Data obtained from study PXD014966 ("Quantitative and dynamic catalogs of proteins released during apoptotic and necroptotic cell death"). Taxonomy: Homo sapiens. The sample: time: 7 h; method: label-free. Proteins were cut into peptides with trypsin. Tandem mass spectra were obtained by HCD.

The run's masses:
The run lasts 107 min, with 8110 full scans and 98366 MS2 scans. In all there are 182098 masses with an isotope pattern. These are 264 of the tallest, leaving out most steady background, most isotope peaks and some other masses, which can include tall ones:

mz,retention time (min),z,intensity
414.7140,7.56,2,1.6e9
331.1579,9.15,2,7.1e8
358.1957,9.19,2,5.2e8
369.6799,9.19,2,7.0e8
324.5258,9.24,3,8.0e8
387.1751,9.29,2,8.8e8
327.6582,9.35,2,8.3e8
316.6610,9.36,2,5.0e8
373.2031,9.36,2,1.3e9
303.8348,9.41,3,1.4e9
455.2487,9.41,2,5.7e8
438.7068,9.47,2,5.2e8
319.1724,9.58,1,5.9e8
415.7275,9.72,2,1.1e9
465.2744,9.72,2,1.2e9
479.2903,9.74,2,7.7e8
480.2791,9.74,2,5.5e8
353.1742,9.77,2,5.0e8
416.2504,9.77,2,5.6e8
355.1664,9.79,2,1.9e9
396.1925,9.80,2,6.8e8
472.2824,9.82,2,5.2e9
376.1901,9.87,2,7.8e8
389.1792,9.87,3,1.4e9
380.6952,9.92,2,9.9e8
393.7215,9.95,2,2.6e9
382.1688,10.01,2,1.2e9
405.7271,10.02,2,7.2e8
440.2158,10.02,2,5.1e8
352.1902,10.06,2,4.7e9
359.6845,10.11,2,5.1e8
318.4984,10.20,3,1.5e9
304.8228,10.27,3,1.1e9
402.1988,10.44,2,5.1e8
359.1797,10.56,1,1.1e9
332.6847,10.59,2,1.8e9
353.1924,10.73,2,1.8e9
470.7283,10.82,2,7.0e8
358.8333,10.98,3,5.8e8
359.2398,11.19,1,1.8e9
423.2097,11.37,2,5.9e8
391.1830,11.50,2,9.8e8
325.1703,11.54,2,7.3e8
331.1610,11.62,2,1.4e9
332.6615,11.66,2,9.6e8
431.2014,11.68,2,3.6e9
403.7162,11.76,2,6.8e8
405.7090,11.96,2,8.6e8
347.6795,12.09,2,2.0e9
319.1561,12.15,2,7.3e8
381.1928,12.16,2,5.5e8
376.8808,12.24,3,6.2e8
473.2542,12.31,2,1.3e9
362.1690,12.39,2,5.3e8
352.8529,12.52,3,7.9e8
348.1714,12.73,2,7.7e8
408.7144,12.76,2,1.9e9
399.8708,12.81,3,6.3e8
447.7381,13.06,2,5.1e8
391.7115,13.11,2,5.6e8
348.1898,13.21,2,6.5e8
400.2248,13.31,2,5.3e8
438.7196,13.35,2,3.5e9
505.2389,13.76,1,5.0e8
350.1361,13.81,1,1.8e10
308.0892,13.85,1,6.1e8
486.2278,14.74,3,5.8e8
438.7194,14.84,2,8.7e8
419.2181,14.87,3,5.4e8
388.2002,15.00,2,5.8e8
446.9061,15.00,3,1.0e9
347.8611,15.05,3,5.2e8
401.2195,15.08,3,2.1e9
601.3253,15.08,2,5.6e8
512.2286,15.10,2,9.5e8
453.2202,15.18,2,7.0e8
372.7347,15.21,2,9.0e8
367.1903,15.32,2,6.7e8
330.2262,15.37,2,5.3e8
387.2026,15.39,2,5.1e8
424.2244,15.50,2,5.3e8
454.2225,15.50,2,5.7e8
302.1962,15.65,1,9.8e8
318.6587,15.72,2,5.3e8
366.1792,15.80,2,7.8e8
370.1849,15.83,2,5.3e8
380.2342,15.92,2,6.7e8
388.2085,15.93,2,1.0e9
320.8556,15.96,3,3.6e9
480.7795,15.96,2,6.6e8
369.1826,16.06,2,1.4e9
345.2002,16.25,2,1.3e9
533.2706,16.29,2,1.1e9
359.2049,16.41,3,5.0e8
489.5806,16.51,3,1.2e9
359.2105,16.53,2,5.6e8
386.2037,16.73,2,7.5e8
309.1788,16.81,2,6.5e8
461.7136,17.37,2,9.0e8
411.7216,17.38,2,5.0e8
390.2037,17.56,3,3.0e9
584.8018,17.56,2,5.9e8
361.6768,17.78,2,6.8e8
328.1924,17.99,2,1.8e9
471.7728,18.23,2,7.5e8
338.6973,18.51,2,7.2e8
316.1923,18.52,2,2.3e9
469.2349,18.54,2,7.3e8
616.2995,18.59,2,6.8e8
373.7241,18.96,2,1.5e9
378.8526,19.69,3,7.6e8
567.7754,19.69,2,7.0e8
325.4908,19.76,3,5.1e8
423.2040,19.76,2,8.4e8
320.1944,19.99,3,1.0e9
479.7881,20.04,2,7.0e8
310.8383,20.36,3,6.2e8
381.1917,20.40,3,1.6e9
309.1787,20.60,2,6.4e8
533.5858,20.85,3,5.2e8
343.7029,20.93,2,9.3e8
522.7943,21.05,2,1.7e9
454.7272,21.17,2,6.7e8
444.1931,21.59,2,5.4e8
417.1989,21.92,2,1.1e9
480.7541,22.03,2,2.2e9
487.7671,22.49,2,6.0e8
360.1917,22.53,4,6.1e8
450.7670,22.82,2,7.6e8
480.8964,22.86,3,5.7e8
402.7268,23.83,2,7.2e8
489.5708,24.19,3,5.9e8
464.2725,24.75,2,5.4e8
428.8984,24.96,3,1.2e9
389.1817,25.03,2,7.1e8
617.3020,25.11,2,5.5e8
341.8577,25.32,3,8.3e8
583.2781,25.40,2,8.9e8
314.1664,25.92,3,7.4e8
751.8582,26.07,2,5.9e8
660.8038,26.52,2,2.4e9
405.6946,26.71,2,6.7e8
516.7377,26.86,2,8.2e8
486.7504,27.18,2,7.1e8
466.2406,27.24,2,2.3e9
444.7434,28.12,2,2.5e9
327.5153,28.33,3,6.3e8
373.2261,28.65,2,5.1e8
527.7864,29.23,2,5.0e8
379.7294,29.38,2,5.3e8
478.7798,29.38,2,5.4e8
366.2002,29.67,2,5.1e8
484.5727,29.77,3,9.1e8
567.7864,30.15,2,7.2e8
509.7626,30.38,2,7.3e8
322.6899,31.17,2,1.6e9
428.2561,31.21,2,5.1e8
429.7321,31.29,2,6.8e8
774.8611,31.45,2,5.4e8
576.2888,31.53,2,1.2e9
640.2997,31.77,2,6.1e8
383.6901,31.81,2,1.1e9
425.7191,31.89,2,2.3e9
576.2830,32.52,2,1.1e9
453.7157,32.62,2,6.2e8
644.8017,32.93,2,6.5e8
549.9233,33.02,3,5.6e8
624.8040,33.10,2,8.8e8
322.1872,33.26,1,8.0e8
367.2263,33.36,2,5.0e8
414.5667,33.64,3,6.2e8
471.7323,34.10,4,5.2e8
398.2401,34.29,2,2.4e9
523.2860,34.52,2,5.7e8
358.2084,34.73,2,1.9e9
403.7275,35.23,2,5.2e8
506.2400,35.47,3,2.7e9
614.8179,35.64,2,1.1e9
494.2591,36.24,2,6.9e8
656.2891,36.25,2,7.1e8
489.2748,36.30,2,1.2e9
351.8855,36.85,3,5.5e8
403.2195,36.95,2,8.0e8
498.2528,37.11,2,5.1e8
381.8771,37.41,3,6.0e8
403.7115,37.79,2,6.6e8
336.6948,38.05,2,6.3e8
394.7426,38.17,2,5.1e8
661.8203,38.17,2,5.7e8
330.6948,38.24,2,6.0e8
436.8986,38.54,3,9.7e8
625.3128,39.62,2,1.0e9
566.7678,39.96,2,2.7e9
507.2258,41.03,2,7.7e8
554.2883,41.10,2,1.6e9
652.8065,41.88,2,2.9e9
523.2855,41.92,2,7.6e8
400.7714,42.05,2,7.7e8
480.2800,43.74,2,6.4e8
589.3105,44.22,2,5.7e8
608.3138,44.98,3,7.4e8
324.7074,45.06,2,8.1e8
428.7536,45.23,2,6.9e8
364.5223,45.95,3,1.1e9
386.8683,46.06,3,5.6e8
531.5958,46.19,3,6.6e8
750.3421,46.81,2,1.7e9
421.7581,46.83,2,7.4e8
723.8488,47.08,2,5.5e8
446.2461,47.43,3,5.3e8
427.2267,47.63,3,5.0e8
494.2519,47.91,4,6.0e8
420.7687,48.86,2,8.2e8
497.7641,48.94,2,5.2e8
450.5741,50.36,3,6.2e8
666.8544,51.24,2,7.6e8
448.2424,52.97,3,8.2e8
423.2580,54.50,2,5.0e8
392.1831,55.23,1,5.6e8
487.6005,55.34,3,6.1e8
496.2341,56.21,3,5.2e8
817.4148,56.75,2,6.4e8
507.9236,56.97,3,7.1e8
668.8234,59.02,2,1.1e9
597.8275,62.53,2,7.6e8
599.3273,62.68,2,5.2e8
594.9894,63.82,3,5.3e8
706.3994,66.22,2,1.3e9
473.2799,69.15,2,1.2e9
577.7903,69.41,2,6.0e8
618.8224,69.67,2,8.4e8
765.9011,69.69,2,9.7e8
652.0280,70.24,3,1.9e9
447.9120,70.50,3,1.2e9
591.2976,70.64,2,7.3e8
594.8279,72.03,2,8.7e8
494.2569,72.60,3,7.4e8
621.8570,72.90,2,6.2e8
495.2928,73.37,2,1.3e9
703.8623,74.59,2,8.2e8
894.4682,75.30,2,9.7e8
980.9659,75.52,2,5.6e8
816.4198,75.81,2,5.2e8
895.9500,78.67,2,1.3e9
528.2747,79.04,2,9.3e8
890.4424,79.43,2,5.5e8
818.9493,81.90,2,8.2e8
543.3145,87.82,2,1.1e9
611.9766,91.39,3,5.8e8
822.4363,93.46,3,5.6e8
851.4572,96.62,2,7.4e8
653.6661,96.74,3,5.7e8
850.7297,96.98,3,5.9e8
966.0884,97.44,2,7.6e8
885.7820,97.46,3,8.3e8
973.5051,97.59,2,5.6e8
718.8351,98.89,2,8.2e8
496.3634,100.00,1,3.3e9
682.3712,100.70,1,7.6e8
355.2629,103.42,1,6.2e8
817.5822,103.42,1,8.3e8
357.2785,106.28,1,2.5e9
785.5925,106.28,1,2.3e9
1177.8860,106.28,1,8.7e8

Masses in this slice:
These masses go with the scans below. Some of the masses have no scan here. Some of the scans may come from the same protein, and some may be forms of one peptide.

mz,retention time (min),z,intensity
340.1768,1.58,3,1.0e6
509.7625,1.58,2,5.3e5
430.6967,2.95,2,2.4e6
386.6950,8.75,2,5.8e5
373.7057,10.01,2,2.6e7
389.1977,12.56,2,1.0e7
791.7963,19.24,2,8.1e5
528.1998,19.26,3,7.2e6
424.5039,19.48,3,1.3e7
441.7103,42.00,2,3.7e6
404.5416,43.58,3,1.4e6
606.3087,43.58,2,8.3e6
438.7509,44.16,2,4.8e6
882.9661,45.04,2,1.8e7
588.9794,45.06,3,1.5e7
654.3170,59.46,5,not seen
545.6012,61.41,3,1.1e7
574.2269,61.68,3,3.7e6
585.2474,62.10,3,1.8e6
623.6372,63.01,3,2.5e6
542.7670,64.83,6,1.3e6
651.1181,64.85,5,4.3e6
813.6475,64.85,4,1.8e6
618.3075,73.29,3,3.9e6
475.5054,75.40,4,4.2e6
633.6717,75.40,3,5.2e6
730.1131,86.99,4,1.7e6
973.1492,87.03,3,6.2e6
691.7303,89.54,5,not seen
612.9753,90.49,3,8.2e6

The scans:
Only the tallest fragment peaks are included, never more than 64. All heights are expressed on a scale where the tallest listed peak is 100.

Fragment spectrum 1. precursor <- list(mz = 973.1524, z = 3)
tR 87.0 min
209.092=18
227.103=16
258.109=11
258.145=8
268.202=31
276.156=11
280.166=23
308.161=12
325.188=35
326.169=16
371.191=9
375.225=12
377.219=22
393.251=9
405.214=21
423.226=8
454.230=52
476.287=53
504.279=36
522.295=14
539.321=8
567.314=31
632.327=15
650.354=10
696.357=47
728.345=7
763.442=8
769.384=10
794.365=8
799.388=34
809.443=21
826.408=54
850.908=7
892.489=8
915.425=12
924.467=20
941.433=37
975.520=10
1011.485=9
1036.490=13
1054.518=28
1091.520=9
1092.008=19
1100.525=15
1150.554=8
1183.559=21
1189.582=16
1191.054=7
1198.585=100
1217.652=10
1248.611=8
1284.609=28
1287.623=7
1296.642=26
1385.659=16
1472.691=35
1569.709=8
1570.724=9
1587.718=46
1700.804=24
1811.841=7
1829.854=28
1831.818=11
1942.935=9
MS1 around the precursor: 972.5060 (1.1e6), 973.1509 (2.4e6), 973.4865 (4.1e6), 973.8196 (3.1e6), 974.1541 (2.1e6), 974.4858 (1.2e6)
Fragment matches: y2 +EK (276.156), y3 +V (375.225), y5 +QE (632.327), y6 +H (769.384), y7 +G (826.408), y8 +D (941.433), y9 +L (1054.518), y10 +E (1183.559), y11 +T (1284.609), y12 +T (1385.659), y13 +S (1472.691), y14 +D (1587.718), y14++ (794.365), y15 +I (1700.804), y15++ (850.908), y16 +E (1829.854), y16++ (915.425), y17 +I (1942.935), y18++ +E (1036.490), y19++ +Q (1100.525), y21++ +PV (1198.585), y23++ +PV (1296.642), b2 +EP (227.103), b3 +V (326.169), b4 +P (423.226), b5 +V (522.295), b9 (975.520), b11 +IE (1217.652), y2-H2O (258.145), y13-NH3++ (728.345), y14-H2O (1569.709), y16-H2O (1811.841), y19-H2O++ (1091.520), y19-NH3++ (1092.008), y21-H2O++ (1189.582), y23-H2O++ (1287.623), b2-H2O (209.092), b3-H2O (308.161), b4-H2O (405.214), b5-H2O (504.279), internal QE (258.109), internal PVQ (325.188), internal QEI (371.191), internal PVPV (393.251), internal PVQE (454.230), internal PVQEI (567.314), internal PVPVQE (650.354), internal PVQEIE (696.357), y14-H2O M+1 (1570.724)
Call: EPVPVPVQEIEIDSTTELDGHQEVEK (99%)

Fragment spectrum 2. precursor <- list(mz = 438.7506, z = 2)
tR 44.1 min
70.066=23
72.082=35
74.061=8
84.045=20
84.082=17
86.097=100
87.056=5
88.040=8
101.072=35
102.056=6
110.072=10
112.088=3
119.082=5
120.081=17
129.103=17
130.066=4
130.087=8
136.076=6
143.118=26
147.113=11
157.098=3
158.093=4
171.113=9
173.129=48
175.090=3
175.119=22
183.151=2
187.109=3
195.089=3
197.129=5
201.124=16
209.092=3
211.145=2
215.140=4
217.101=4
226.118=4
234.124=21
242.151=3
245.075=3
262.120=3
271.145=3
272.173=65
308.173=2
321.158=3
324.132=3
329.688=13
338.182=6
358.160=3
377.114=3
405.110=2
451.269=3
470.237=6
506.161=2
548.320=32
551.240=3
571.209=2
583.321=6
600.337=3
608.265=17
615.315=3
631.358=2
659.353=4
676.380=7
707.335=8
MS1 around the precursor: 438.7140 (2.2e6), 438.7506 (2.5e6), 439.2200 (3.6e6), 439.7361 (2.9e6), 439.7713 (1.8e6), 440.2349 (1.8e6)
Fragment matches: y1 +R (175.119), y2 +Y (338.182), y3 +L (451.269), y4 +P (548.320), y5 +Q (676.380), b2 +SL (201.124), y1-NH3 (158.093), y2-NH3 (321.158), y5-NH3 (659.353), a2 (173.129), immonium P (70.066), immonium Q-NH3 (84.045), immonium L/I (86.097), immonium Q (101.072), immonium R-NH3 (112.088), immonium Y (136.076)
Call: SLQPLYR (99%)

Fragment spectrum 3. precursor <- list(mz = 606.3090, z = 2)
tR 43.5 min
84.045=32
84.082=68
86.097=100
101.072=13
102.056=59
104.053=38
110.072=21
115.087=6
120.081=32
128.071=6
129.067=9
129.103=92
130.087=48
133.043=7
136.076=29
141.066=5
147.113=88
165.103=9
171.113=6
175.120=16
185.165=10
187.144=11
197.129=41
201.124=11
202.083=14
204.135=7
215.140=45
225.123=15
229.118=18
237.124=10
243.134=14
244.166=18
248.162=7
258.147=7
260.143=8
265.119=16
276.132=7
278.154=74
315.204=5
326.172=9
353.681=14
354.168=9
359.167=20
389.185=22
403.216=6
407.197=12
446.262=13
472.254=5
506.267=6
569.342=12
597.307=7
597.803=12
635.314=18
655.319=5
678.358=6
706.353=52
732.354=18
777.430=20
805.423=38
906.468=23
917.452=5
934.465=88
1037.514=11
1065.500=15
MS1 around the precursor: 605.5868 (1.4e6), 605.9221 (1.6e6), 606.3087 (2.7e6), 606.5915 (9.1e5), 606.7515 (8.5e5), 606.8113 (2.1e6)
Fragment matches: y1 +K (147.113), y2 +M (278.154), y3 +E (407.197), y4 +V (506.267), b3 +RSD (359.167), b4 +L (472.254), b5 +Y (635.314), b6 +A (706.353), b6++ (353.681), b7 +V (805.423), b7++ (403.216), b8 +E (934.465), b9 +M (1065.500), y1-H2O (129.103), y1-NH3 (130.087), y2-H2O (260.143), y3-H2O (389.185), a6 (678.358), a7 (777.430), a8 (906.468), a9 (1037.514), parent-H2O++ (597.307), internal AV (171.113), internal DL-CO (201.124), internal DL (229.118), immonium E-H2O (84.045), immonium K-NH3 (84.082), immonium L/I (86.097), immonium E (102.056), immonium M (104.053), immonium Y (136.076)
Call: RSDLYAVEMK (99%)

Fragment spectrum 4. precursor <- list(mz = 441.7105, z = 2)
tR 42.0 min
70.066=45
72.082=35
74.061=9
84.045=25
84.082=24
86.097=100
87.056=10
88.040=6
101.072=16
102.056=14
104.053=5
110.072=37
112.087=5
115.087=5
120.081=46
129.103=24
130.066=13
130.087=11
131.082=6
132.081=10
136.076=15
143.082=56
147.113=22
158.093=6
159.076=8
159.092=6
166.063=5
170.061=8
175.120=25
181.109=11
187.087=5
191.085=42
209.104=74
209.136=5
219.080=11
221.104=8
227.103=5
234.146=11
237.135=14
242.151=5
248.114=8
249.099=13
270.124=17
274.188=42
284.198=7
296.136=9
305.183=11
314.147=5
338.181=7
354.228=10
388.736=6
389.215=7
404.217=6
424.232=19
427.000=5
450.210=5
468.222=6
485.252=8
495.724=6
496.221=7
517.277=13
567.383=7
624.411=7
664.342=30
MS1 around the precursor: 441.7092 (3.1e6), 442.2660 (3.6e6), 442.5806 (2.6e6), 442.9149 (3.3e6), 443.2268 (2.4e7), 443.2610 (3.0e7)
Fragment matches: y1 +R (175.120), y2 +V (274.188), y3 +D (389.215), y4 +Q (517.277), y5 +F (664.342), b2 +SM (219.080), y1-NH3 (158.093), a2 (191.085), immonium V (72.082), immonium Q-NH3 (84.045), immonium D (88.040), immonium Q (101.072), immonium M (104.053), immonium R-NH3 (112.087), immonium F (120.081)
Call: SMFQDVR (98%)

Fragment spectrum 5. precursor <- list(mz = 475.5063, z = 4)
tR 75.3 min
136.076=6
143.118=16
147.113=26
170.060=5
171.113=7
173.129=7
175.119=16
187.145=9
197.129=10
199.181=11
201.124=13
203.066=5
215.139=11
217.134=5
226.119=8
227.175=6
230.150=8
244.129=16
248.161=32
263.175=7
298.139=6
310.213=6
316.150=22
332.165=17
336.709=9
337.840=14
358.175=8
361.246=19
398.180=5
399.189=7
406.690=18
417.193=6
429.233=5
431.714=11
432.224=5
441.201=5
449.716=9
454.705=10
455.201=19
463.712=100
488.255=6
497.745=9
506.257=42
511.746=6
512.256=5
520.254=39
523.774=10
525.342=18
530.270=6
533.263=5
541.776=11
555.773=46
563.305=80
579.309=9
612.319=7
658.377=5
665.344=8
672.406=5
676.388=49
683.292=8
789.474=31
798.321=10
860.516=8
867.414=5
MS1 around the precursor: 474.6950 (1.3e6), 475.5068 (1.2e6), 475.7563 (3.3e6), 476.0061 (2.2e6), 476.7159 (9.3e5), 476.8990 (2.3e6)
Fragment matches: y1 +K (147.113), y2 +T (248.161), y3 +L (361.246), y5 +SD (563.305), y6 +L (676.388), y7 +L (789.474), y8 +A (860.516), b2 +KN(+0.98) (244.129), b4 +GG (358.175), b7 +LGH (665.344), b8++ +M(+15.99) (406.690), b9++ +N (463.712), b10++ +I (520.254), b11++ +A (555.773), b12++ +L (612.319), y2-H2O (230.150), y6-H2O (658.377), b2-H2O (226.119), b8-NH3++ (398.180), b9-H2O++ (454.705), b9-NH3++ (455.201), b10-NH3++ (511.746), internal GL-CO (143.118), internal GL (171.113), internal LS-CO (173.129), internal LT-CO (187.145), internal LT-H2O (197.129), internal LL-CO (199.181), internal LS (201.124), internal SD (203.066), internal LT (215.139), internal LL (227.175), internal LSD-H2O (298.139), internal LSD (316.150), internal LLSD (429.233)
Call: KN(+0.98)GGLGHM(+15.99)NIALLSDLTK (98%)

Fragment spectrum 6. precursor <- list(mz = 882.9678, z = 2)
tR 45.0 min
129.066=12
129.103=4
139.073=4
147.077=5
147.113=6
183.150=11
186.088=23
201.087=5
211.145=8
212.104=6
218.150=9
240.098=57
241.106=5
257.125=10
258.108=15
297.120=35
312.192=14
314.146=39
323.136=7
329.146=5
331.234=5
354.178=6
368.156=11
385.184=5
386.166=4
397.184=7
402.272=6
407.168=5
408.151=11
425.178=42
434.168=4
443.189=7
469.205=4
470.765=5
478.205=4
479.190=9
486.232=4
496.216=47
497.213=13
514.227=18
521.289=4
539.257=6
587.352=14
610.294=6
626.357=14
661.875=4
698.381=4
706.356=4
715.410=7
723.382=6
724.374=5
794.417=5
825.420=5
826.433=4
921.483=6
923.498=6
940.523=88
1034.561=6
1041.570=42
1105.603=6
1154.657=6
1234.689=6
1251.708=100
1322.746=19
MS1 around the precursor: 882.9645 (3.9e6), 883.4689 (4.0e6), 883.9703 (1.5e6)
Fragment matches: y1 +K (147.113), y2 +A (218.150), y3 +L (331.234), y4 +A (402.272), y6 +GQ (587.352), y7 +Q (715.410), y9 +PQ (940.523), y9++ (470.765), y10 +T (1041.570), y10++ (521.289), y11 +I (1154.657), y12 +P (1251.708), y12++ (626.357), y13 +A (1322.746), y13++ (661.875), b2 +EQ (258.108), b4 +GQ (443.189), b5 +A (514.227), y1-H2O (129.103), y7-NH3 (698.381), y9-NH3 (923.498), y12-NH3 (1234.689), b2-H2O (240.098), b3-H2O (297.120), b4-H2O (425.178), b5-H2O (496.216), b7-H2O (706.356), a5 (486.232), internal PI-CO (183.150), internal QG (186.088), internal PI (211.145), internal QQ (257.125), internal PIT (312.192), internal QGQ (314.146), internal PQQ (354.178), internal QGQA (385.184), internal PQQGQ (539.257), internal PQQGQA (610.294)
Call: EQGQAPITPQQGQALAK (99%)

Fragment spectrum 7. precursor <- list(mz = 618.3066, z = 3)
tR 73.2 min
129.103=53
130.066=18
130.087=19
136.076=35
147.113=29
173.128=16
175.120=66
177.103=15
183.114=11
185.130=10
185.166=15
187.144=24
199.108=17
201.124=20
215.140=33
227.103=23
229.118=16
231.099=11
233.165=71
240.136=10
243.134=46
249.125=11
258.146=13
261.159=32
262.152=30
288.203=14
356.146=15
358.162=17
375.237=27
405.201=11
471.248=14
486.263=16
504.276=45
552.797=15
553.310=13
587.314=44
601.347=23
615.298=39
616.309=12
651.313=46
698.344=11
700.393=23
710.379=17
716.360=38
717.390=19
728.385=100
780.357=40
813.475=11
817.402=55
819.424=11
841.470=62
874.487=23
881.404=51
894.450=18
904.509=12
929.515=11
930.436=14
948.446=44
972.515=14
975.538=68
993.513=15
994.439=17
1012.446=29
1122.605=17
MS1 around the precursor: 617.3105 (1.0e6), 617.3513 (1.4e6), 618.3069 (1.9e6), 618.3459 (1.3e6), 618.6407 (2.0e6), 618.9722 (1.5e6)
Fragment matches: y1 +R (175.120), y2 +S (262.152), y3 +I (375.237), y4 +E (504.276), y5 +M(+15.99) (651.313), y6 +E (780.357), y7 +T (881.404), y8 +M (1012.446), b2 +KE (258.146), b4 +DL (486.263), b5 +E (615.298), b6 +L (728.385), b7 +I (841.470), b8 +M (972.515), y5-CH4SO (587.314), y6-CH4SO (716.360), y7-CH4SO (817.402), y8-CH4SO (948.446), y8-H2O (994.439), b2-H2O (240.136), b3-NH3 (356.146), b6-H2O (710.379), a6 (700.393), a7 (813.475), internal EDL (358.162), internal DLEL (471.248)
Call: KEDLELIMTEM(+15.99)EISR (99%)

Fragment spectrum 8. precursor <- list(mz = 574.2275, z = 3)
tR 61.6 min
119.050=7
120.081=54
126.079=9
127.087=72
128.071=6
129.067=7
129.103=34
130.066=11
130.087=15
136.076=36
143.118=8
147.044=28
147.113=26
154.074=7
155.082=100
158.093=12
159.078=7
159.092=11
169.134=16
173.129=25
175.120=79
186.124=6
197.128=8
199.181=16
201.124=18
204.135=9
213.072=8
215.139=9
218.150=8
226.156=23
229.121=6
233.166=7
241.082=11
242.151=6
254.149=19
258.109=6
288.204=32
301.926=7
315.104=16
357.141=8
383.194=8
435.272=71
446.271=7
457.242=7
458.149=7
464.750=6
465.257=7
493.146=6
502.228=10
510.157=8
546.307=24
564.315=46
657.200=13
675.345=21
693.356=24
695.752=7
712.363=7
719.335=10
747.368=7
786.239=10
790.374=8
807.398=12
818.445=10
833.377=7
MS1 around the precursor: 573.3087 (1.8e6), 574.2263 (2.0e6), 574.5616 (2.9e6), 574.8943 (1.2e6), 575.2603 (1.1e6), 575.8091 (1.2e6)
Fragment matches: no ion series assigned
Call: none found

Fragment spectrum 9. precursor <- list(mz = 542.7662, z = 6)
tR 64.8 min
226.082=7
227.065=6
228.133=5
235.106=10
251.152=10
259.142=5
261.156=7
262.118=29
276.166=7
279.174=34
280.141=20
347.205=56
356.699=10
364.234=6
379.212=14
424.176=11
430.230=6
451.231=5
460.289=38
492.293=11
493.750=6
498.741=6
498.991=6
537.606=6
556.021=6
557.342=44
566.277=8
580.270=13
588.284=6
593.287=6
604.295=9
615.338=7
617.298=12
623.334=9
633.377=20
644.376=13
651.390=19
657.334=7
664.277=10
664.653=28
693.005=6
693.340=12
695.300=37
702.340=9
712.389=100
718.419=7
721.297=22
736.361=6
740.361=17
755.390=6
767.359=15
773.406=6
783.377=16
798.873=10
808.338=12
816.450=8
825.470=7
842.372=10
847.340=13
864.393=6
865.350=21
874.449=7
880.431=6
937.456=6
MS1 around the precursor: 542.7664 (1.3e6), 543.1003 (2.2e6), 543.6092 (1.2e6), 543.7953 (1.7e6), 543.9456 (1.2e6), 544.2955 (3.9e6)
Fragment matches: y2 +TR (276.166), y3 +A (347.205), y4 +L (460.289), y5 +P (557.342), y5++ (279.174), y6 +S (644.376), y16+++ (617.298), y18+++ +VE (693.340), b3 +AAH (280.141), b4 +V (379.212), b5 +L (492.293), b6 +M (623.334), b9++ +PHE (493.750), b16+++ (593.287), b18+++ +VD (664.653), b19+++ +I (702.340), b20+++ +N (740.361), b21+++ +E (783.377), y2-NH3 (259.142), b16-H2O++ (880.431), internal IN (228.133)
Call: AAHVLMPHESTVEHTHVDINEMESPLATR (99%)

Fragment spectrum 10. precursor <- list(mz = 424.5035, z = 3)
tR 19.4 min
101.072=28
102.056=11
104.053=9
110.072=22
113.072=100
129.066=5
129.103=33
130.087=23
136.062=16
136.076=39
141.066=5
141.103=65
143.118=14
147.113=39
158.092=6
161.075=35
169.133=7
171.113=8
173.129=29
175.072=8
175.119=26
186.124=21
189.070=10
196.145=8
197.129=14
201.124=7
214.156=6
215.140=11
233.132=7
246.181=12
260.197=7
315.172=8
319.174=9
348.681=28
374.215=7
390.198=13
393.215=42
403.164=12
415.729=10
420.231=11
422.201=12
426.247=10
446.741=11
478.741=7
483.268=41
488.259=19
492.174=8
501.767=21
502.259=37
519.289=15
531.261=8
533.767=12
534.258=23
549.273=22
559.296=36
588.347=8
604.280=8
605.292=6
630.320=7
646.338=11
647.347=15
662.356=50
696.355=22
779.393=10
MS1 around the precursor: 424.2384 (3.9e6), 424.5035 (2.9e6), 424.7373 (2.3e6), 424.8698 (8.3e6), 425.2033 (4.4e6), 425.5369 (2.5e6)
Fragment matches: no ion series assigned
Call: unknown

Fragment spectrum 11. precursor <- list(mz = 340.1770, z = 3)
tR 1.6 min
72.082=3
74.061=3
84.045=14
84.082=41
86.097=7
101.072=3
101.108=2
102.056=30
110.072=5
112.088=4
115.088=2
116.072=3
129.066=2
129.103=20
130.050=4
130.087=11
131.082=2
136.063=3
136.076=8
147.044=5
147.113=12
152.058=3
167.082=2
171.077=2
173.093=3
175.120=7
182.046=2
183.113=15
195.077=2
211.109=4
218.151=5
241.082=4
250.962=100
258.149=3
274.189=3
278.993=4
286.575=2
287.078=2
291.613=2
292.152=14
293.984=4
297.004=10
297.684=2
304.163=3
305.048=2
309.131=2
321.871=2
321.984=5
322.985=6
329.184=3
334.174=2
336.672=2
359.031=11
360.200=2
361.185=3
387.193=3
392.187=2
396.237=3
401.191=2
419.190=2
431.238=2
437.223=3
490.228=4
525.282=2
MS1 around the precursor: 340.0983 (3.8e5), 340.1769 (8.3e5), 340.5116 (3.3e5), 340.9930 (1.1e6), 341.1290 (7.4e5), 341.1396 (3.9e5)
Fragment matches: y1 +K (147.113), y1++ (74.061), y2 +A (218.151), b5++ (336.672), b6++ +E (401.191), y1-H2O (129.103), y1-NH3 (130.087), y3-H2O (329.184), b3-H2O (396.237), b4-H2O (525.282), b6-H2O++ (392.187), parent-H2O+++ (334.174), immonium E-H2O (84.045), immonium K-NH3 (84.082), immonium K (101.108), immonium E (102.056), immonium R-NH3 (112.088)
Call: RKEEEEAK (90%)

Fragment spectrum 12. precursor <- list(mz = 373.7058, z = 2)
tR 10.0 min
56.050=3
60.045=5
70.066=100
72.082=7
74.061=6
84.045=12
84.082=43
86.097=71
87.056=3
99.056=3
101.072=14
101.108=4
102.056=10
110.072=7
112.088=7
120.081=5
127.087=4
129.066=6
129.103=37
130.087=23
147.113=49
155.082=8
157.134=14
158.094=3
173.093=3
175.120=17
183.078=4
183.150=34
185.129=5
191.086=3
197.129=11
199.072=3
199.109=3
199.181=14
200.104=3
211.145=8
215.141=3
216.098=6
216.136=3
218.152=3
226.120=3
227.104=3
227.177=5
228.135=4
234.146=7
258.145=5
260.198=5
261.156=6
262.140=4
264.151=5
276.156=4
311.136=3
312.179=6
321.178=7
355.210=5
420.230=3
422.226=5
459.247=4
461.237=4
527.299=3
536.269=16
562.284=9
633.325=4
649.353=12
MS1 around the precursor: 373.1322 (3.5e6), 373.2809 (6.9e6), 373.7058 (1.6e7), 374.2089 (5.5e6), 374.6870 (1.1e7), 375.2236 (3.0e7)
Fragment matches: y1 +K (147.113), y2 +S (234.146), y3 +S (321.178), y4 +T (422.226), y5 +N (536.269), y6 +L (649.353), b2 +PL (211.145), y1-H2O (129.103), y1-NH3 (130.087), y2-H2O (216.136), a2 (183.150), internal NT (216.098), internal LN (228.135), immonium S (60.045), immonium P (70.066), immonium T (74.061), immonium K-NH3 (84.082), immonium L/I (86.097), immonium N (87.056), immonium K (101.108)
Call: PLNTSSK (90%); or LATAQDK (5%)
The evidence is split between these peptides.

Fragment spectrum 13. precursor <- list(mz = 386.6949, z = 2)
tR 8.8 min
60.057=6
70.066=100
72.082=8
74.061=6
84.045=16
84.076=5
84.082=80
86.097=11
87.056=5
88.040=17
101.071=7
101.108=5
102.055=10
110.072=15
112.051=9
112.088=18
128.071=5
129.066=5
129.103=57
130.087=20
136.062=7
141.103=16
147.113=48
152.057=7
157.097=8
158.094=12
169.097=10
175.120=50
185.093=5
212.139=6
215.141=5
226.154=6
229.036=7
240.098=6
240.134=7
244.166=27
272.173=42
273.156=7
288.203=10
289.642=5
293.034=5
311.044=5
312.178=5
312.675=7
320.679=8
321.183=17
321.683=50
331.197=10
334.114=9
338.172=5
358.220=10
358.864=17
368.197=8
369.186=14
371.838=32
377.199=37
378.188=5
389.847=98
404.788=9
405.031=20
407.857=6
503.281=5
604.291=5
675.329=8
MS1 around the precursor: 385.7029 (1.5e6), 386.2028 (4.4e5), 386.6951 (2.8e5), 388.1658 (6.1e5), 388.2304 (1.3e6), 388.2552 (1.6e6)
Fragment matches: no ion series assigned
Call: no reliable match

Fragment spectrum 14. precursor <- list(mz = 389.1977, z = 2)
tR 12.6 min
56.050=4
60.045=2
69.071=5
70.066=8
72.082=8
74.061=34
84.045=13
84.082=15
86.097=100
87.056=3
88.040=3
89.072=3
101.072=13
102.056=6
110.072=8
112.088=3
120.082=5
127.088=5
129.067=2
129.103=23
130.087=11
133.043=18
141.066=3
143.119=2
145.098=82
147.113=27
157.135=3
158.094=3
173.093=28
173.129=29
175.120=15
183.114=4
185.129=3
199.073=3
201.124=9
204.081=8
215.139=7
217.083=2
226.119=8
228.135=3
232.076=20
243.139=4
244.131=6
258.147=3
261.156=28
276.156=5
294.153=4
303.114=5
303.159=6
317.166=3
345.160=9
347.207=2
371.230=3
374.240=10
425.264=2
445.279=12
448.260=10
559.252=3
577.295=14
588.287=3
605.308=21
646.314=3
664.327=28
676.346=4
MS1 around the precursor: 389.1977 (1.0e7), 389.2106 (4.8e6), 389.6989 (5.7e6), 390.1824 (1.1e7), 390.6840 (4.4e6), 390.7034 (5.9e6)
Fragment matches: y1 +K (147.113), y2 +N (261.156), y3 +I (374.240), y4 +A (445.279), y5 +C(+57.02) (605.308), y5++ (303.159), y6 +A (676.346), b2 +TA (173.093), y1-H2O (129.103), y1-NH3 (130.087), y2-NH3 (244.131), y5-NH3 (588.287), a1 (74.061), a2 (145.098), internal AI-CO (157.135), internal AI (185.129), internal AC(+57.02)-CO (204.081), internal IN (228.135), internal AC(+57.02) (232.076), internal AC(+57.02)A (303.114), internal C(+57.02)AI (345.160), immonium K-NH3 (84.082), immonium L/I (86.097), immonium N (87.056), immonium C(cam) (133.043)
Call: TAC(+57.02)AINK (90%)

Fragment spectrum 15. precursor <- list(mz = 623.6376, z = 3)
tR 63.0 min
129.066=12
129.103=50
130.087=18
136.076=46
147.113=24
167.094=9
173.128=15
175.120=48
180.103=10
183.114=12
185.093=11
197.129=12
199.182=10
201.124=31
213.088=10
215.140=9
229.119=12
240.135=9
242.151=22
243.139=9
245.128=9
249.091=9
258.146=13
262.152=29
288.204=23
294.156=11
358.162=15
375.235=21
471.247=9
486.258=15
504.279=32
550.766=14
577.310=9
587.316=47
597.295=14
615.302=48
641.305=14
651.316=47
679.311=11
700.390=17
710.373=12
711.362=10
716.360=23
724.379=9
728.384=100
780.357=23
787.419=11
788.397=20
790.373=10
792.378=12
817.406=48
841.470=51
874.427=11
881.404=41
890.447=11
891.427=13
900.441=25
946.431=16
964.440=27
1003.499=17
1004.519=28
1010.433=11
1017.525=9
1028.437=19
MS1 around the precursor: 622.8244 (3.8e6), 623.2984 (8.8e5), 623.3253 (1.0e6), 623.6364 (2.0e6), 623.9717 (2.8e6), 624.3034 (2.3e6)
Compared with scan 7, the neutral mass is about 15.99 Da heavier. The peaks in common include that scan's b7, y1, y2, y3, y4, y5, y6 and y7. Moved by the same mass: scan 7's y8 to 1028.437.
Fragment matches: y1 +R (175.120), y2 +S (262.152), y3 +I (375.235), y4 +E (504.279), y5 +M(+15.99) (651.316), y6 +E (780.357), y7 +T (881.404), y8 +M(+15.99) (1028.437), b2 +KE (258.146), b4 +DL (486.258), b5 +E (615.302), b6 +L (728.384), b7 +I (841.470), y2-NH3 (245.128), y5-CH4SO (587.316), y6-CH4SO (716.360), y7-CH4SO (817.406), y8-CH4SO (964.440), y8-H2O (1010.433), b2-H2O (240.135), b5-H2O (597.295), b6-H2O (710.373), b6-NH3 (711.362), a6 (700.390), internal IS-CO (173.128), internal IS-H2O (183.114), internal IS (201.124), internal DL (229.119), internal M(+15.99)T (249.091), internal EDL (358.162), internal DLEL (471.247)
Call: KEDLELIM(+15.99)TEM(+15.99)EISR (99%)

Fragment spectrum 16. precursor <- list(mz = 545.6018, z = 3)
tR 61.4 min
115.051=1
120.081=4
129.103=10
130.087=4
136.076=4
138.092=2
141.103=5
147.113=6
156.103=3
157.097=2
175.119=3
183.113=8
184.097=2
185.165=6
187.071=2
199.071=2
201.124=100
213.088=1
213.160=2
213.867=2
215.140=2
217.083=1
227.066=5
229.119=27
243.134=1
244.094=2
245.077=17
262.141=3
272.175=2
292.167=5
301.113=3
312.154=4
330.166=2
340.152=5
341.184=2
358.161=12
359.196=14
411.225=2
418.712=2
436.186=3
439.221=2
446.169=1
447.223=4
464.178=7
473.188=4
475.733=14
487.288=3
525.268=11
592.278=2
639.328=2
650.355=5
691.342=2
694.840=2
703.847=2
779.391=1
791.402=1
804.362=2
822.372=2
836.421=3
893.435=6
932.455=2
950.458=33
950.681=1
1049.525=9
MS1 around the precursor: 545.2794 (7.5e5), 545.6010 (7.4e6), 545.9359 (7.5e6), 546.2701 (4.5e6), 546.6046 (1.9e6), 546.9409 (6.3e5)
Fragment matches: y1 +K (147.113), y2 +D (262.141), y3 +P (359.196), y4 +K (487.288), y5 +Y (650.355), y6 +E (779.391), y7 +G (836.421), y7++ (418.712), y8 +G (893.435), y8++ (447.223), y9 +G (950.458), y9++ (475.733), y10 +V (1049.525), y10++ (525.268), y12++ +DI (639.328), y13++ +E (703.847), b2 +DL (229.119), b3 +E (358.161), b4 +D (473.188), y1-H2O (129.103), y1-NH3 (130.087), y3-H2O (341.184), y9-H2O (932.455), y13-H2O++ (694.840), b3-H2O (340.152), a2 (201.124), a3 (330.166), internal GG (115.051), internal VG (157.097), internal IV-CO (185.165), internal GE (187.071), internal PD (213.088), internal IV (213.160), internal LE-CO (215.140), internal ED-CO (217.083), internal ED-H2O (227.066), internal LE (243.134), internal GGE (244.094), internal ED (245.077), internal YK (292.167), internal GGGE (301.113), immonium Y (136.076)
Call: DLEDIVGGGEYKPDK (99%)

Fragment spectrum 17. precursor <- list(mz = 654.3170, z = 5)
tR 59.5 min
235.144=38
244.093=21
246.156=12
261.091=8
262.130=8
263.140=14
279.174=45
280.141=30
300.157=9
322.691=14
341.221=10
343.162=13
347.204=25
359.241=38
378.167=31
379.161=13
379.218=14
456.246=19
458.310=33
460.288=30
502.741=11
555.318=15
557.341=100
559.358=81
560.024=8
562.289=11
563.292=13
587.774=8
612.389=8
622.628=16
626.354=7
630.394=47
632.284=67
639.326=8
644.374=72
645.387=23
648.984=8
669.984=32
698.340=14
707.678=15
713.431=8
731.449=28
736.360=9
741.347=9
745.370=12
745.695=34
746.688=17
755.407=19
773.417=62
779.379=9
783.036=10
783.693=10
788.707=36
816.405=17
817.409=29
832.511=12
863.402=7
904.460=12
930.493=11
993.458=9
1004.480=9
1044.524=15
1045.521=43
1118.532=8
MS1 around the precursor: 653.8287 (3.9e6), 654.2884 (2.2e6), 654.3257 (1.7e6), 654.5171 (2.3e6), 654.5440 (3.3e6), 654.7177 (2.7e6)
Against scan 9, this peptide measures about 16.00 Da heavier. Shared peaks include that scan's b3, y3, y4, y5, y5++ and y6. Moved by the same mass, divided by the ion's charge: that scan's b6 to 639.326, b18+++ to 669.984, b19+++ to 707.678, b20+++ to 745.695, b21+++ to 788.707.
Fragment matches: y3 +ATR (347.204), y4 +L (460.288), y5 +P (557.341), y5++ (279.174), y6 +S (644.374), y6++ (322.691), y7 +E (773.417), y8 +M (904.460), b3 +AAH (280.141), b6 +VLM(+15.99) (639.326), b18++ (1004.480), b18+++ (669.984), b19+++ +I (707.678), b20+++ +N (745.695), b21+++ +E (788.707), y7-H2O (755.407), b3-H2O (262.130), internal DIN (343.162)
Call: AAHVLM(+15.99)PHESTVEHTHVDINEMESPLATR (90%)

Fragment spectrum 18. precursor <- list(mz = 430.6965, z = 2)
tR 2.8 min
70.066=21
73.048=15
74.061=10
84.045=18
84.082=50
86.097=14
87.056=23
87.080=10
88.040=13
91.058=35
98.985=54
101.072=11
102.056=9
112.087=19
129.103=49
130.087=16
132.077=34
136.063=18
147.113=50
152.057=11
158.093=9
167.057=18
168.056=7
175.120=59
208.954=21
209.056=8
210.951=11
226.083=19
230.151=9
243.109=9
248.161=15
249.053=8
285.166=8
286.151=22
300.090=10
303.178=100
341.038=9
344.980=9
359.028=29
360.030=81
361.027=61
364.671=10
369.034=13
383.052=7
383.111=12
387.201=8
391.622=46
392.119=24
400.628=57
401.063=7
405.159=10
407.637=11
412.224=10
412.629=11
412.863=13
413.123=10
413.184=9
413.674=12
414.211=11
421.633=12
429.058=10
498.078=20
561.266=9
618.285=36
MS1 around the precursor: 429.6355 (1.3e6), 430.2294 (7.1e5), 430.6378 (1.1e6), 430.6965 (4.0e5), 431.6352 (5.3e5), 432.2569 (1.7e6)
Fragment matches: y1 +R (175.120), y2 +Q (303.178), y4 +EE (561.266), y5 +G (618.285), b2 +NQ (243.109), y1-NH3 (158.093), y2-H2O (285.166), y2-NH3 (286.151), y3-H2O (414.211), y6-H2O++ (364.671), b2-NH3 (226.083), a1 (87.056), immonium E-H2O (84.045), immonium Q (101.072), immonium E (102.056), immonium R-NH3 (112.087)
Call: NQGEEQR (95%)

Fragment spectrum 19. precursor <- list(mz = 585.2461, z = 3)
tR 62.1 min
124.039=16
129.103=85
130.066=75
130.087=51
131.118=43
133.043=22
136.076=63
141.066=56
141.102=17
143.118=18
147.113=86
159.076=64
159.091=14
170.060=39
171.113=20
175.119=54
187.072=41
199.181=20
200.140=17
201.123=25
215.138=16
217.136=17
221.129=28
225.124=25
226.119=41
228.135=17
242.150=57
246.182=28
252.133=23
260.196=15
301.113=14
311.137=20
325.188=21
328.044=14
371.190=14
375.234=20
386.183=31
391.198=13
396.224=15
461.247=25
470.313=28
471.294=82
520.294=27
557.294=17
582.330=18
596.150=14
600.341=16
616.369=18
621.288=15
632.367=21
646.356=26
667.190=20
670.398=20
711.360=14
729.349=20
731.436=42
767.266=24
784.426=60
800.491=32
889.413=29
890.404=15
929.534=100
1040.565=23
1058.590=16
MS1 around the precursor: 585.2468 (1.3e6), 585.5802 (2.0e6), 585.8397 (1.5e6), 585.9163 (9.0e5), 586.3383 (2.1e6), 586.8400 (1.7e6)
Fragment matches: y1 +K (147.113), y2 +V (246.182), y4 +PQ (471.294), y5 +E (600.341), y7 +C(+57.02)E (889.413), b2 +GE (187.072), b3 +N (301.113), b5 +LE(+52.91) (596.150), b6 +A (667.190), y1-H2O (129.103), y1-NH3 (130.087), y5-H2O (582.330), y6-H2O (711.360), a2 (159.076), internal PQV (325.188), immonium C(cam) (133.043)
Call: GENLEAVVC(+57.02)EEPQVK with an iron(III) ion in place of three protons (+52.911 Da) (unlocalised) (90%)

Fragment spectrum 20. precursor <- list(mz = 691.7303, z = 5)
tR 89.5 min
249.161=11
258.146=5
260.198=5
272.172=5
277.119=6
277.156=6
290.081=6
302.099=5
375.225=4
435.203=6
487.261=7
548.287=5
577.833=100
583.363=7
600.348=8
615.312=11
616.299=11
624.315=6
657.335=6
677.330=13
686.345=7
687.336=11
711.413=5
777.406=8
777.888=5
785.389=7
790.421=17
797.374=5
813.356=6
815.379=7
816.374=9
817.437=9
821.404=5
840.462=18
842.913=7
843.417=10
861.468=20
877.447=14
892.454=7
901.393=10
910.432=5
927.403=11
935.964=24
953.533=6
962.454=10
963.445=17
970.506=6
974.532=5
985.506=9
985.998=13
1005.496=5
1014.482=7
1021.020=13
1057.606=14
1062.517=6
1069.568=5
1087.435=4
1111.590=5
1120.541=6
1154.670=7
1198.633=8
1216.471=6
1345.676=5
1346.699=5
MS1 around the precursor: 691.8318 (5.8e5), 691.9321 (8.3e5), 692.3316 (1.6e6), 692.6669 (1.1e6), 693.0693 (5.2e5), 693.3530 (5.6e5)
Fragment matches: y2 +PR (272.172), y4 +NT (487.261), y5 +I (600.348), y6 +W(+3.99) (790.421), y7 +A (861.468), y8 +L (974.532), y9 +H (1111.590), y10 +S (1198.633), y13++ +SHF (785.389), y14++ +D (842.913), y15++ +V (892.454), y16++ +S (935.964), y16+++ (624.315), y17++ +V (985.506), y17+++ (657.335), y18++ +A (1021.020), y22+++ (843.417), b7 (813.356), b8 +N (927.403), b9 +C(+57.02) (1087.435), b10 +E (1216.471), internal AVS (258.146)
Call: ANEFHDVNC(+57.02)EVVAVSVDSHFSHLAW(+3.99)INTPR (90%)

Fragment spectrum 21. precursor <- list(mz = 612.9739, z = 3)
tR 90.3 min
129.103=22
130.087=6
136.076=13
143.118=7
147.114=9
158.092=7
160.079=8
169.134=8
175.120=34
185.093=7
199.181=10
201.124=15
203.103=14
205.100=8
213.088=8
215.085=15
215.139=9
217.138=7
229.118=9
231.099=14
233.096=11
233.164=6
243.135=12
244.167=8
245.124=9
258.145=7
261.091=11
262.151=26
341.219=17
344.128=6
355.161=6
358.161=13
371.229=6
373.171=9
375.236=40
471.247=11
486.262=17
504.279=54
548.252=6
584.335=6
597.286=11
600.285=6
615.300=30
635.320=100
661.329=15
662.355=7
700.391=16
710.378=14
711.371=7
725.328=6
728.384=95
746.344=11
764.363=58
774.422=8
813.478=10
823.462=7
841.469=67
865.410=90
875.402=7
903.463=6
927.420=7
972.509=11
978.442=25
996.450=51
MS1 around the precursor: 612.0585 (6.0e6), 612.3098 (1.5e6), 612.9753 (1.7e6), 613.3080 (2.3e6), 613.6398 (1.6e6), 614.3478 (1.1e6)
Relative to scan 7, the neutral mass is about 16.00 Da lighter. Recurring here: scan 7's b5, b6, b7, b8, y1, y2, y3 and y4. Shifted by that mass: that scan's y5 to 635.320, y6 to 764.363, y7 to 865.410, y8 to 996.450.
Fragment matches: y1 +R (175.120), y2 +S (262.151), y3 +I (375.236), y4 +E (504.279), y5 +M (635.320), y6 +E (764.363), y7 +T (865.410), y8 +M (996.450), b2 +KE (258.145), b3 +D (373.171), b5 +LE (615.300), b6 +L (728.384), b7 +I (841.469), b8 +M (972.509), y1-NH3 (158.092), y2-NH3 (245.124), y8-H2O (978.442), b3-H2O (355.161), b5-H2O (597.286), b6-H2O (710.378), b7-H2O (823.462), a6 (700.391), a7 (813.478), internal IS (201.124), internal TE-CO (203.103), internal MT-CO (205.100), internal TE-H2O (213.088), internal MT-H2O (215.085), internal LE-CO (215.139), internal DL (229.118), internal TE (231.099), internal MT (233.096), internal LE (243.135), internal EM (261.091), internal EDL (358.161), internal DLEL (471.247)
Call: KEDLELIMTEMEISR (99%)

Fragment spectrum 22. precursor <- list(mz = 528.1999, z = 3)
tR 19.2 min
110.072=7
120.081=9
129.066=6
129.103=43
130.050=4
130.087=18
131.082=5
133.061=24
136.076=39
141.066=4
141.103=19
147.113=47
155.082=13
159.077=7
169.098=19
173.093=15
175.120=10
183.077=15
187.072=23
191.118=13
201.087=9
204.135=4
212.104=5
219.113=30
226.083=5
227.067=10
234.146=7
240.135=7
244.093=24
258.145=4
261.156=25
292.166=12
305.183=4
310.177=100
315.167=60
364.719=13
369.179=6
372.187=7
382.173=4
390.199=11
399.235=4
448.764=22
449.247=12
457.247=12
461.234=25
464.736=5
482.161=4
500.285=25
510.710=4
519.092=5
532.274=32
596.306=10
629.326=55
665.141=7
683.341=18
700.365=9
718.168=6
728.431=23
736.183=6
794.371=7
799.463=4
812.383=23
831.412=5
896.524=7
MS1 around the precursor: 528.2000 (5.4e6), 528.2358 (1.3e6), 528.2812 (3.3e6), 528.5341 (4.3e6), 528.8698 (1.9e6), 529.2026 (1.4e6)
Fragment matches: y1 +K (147.113), y2 +G (204.135), y3 +G (261.156), y3++ (131.082), y4 +E (390.199), y5 +A (461.234), y6 +A (532.274), y7 +P (629.326), y7++ (315.167), y8 +A (700.365), b2 +EA (201.087), y1-H2O (129.103), y1-NH3 (130.087), y4-H2O (372.187), y8-NH3 (683.341), y9-NH3 (812.383), b2-H2O (183.077), b7-H2O (665.141), b8-H2O (736.183), a2 (173.093), internal GGE-H2O (226.083), internal APA (240.135), internal GGE (244.093), internal AEAP (369.179)
Call: EAGEGGEAEAPAAEGGK, carrying an iron(III) ion in place of three protons (+52.911 Da) at an undetermined site (90%)

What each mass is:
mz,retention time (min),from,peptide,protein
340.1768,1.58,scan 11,RKEEEEAK,NUDCD3 (or a close relative)
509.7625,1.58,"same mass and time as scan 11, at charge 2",RKEEEEAK,NUDCD3 (or a close relative)
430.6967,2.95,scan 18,NQGEEQR,DNASE2
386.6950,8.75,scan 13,not assigned,-
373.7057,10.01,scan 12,PLNTSSK,-
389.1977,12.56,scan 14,TAC(+57.02)AINK,FAM98B (or a close relative)
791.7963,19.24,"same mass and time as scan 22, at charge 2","EAGEGGEAEAPAAEGGK, carrying an iron(III) ion in place of three protons (+52.911 Da) at an undetermined site",MARCKS
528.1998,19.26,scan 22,EAGEGGEAEAPAAEGGK with an iron(III) ion in place of three protons (+52.911 Da); the site is not settled,MARCKS
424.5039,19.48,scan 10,not assigned,-
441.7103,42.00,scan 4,SMFQDVR,NT5C2
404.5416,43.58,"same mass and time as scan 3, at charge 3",RSDLYAVEMK,NIT2
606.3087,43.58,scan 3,RSDLYAVEMK,NIT2
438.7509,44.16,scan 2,SLQPLYR,DNASE2
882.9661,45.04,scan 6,EQGQAPITPQQGQALAK,RHOG
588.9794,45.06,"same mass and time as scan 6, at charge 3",EQGQAPITPQQGQALAK,RHOG
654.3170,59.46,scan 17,AAHVLM(+15.99)PHESTVEHTHVDINEMESPLATR,NT5C2
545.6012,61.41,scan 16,DLEDIVGGGEYKPDK,CD99L2
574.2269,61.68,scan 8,not assigned,-
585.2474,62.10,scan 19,"GENLEAVVC(+57.02)EEPQVK and an iron(III) ion in place of three protons (+52.911 Da), position not fixed by the fragments",CD99L2
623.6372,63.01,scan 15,KEDLELIM(+15.99)TEM(+15.99)EISR,HYPK
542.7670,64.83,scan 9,AAHVLMPHESTVEHTHVDINEMESPLATR,NT5C2
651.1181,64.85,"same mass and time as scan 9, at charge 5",AAHVLMPHESTVEHTHVDINEMESPLATR,NT5C2
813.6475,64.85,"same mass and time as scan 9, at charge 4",AAHVLMPHESTVEHTHVDINEMESPLATR,NT5C2
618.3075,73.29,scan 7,KEDLELIMTEM(+15.99)EISR,HYPK
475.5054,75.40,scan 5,KN(+0.98)GGLGHM(+15.99)NIALLSDLTK,PRDX3
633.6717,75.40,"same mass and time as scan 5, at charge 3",KN(+0.98)GGLGHM(+15.99)NIALLSDLTK,PRDX3
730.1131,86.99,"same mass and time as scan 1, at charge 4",EPVPVPVQEIEIDSTTELDGHQEVEK,NUDCD3
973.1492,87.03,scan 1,EPVPVPVQEIEIDSTTELDGHQEVEK,NUDCD3
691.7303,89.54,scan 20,ANEFHDVNC(+57.02)EVVAVSVDSHFSHLAW(+3.99)INTPR,PRDX3
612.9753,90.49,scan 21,KEDLELIMTEMEISR,HYPK

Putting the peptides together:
- Scans 1 and 11: 2 peptides of NudC domain-containing protein 3 (NUDCD3, Q8IVD9). These scans cover residues 90-97 and 107-132 of its 361 residues. 1 of the peptides could also come from a close relative.
- Scans 2 and 18: 2 peptides of Deoxyribonuclease-2-alpha (DNASE2, O00115). These scans cover residues 78-84 and 315-321 of its 360 residues.
- Scans 4, 9 and 17: 2 peptides of Cytosolic purine 5'-nucleotidase (NT5C2, P49902). These scans cover residues 196-202 and 479-507 of its 561 residues.
- Scans 5 and 20: 2 peptides of Thioredoxin-dependent peroxide reductase, mitochondrial (PRDX3, P30048). These scans cover residues 119-166 of its 256 residues.
- Scans 16 and 19: 2 peptides of CD99 antigen-like protein 2 (CD99L2, Q8TCZ2). These scans cover residues 149-163 and 228-242 of its 262 residues.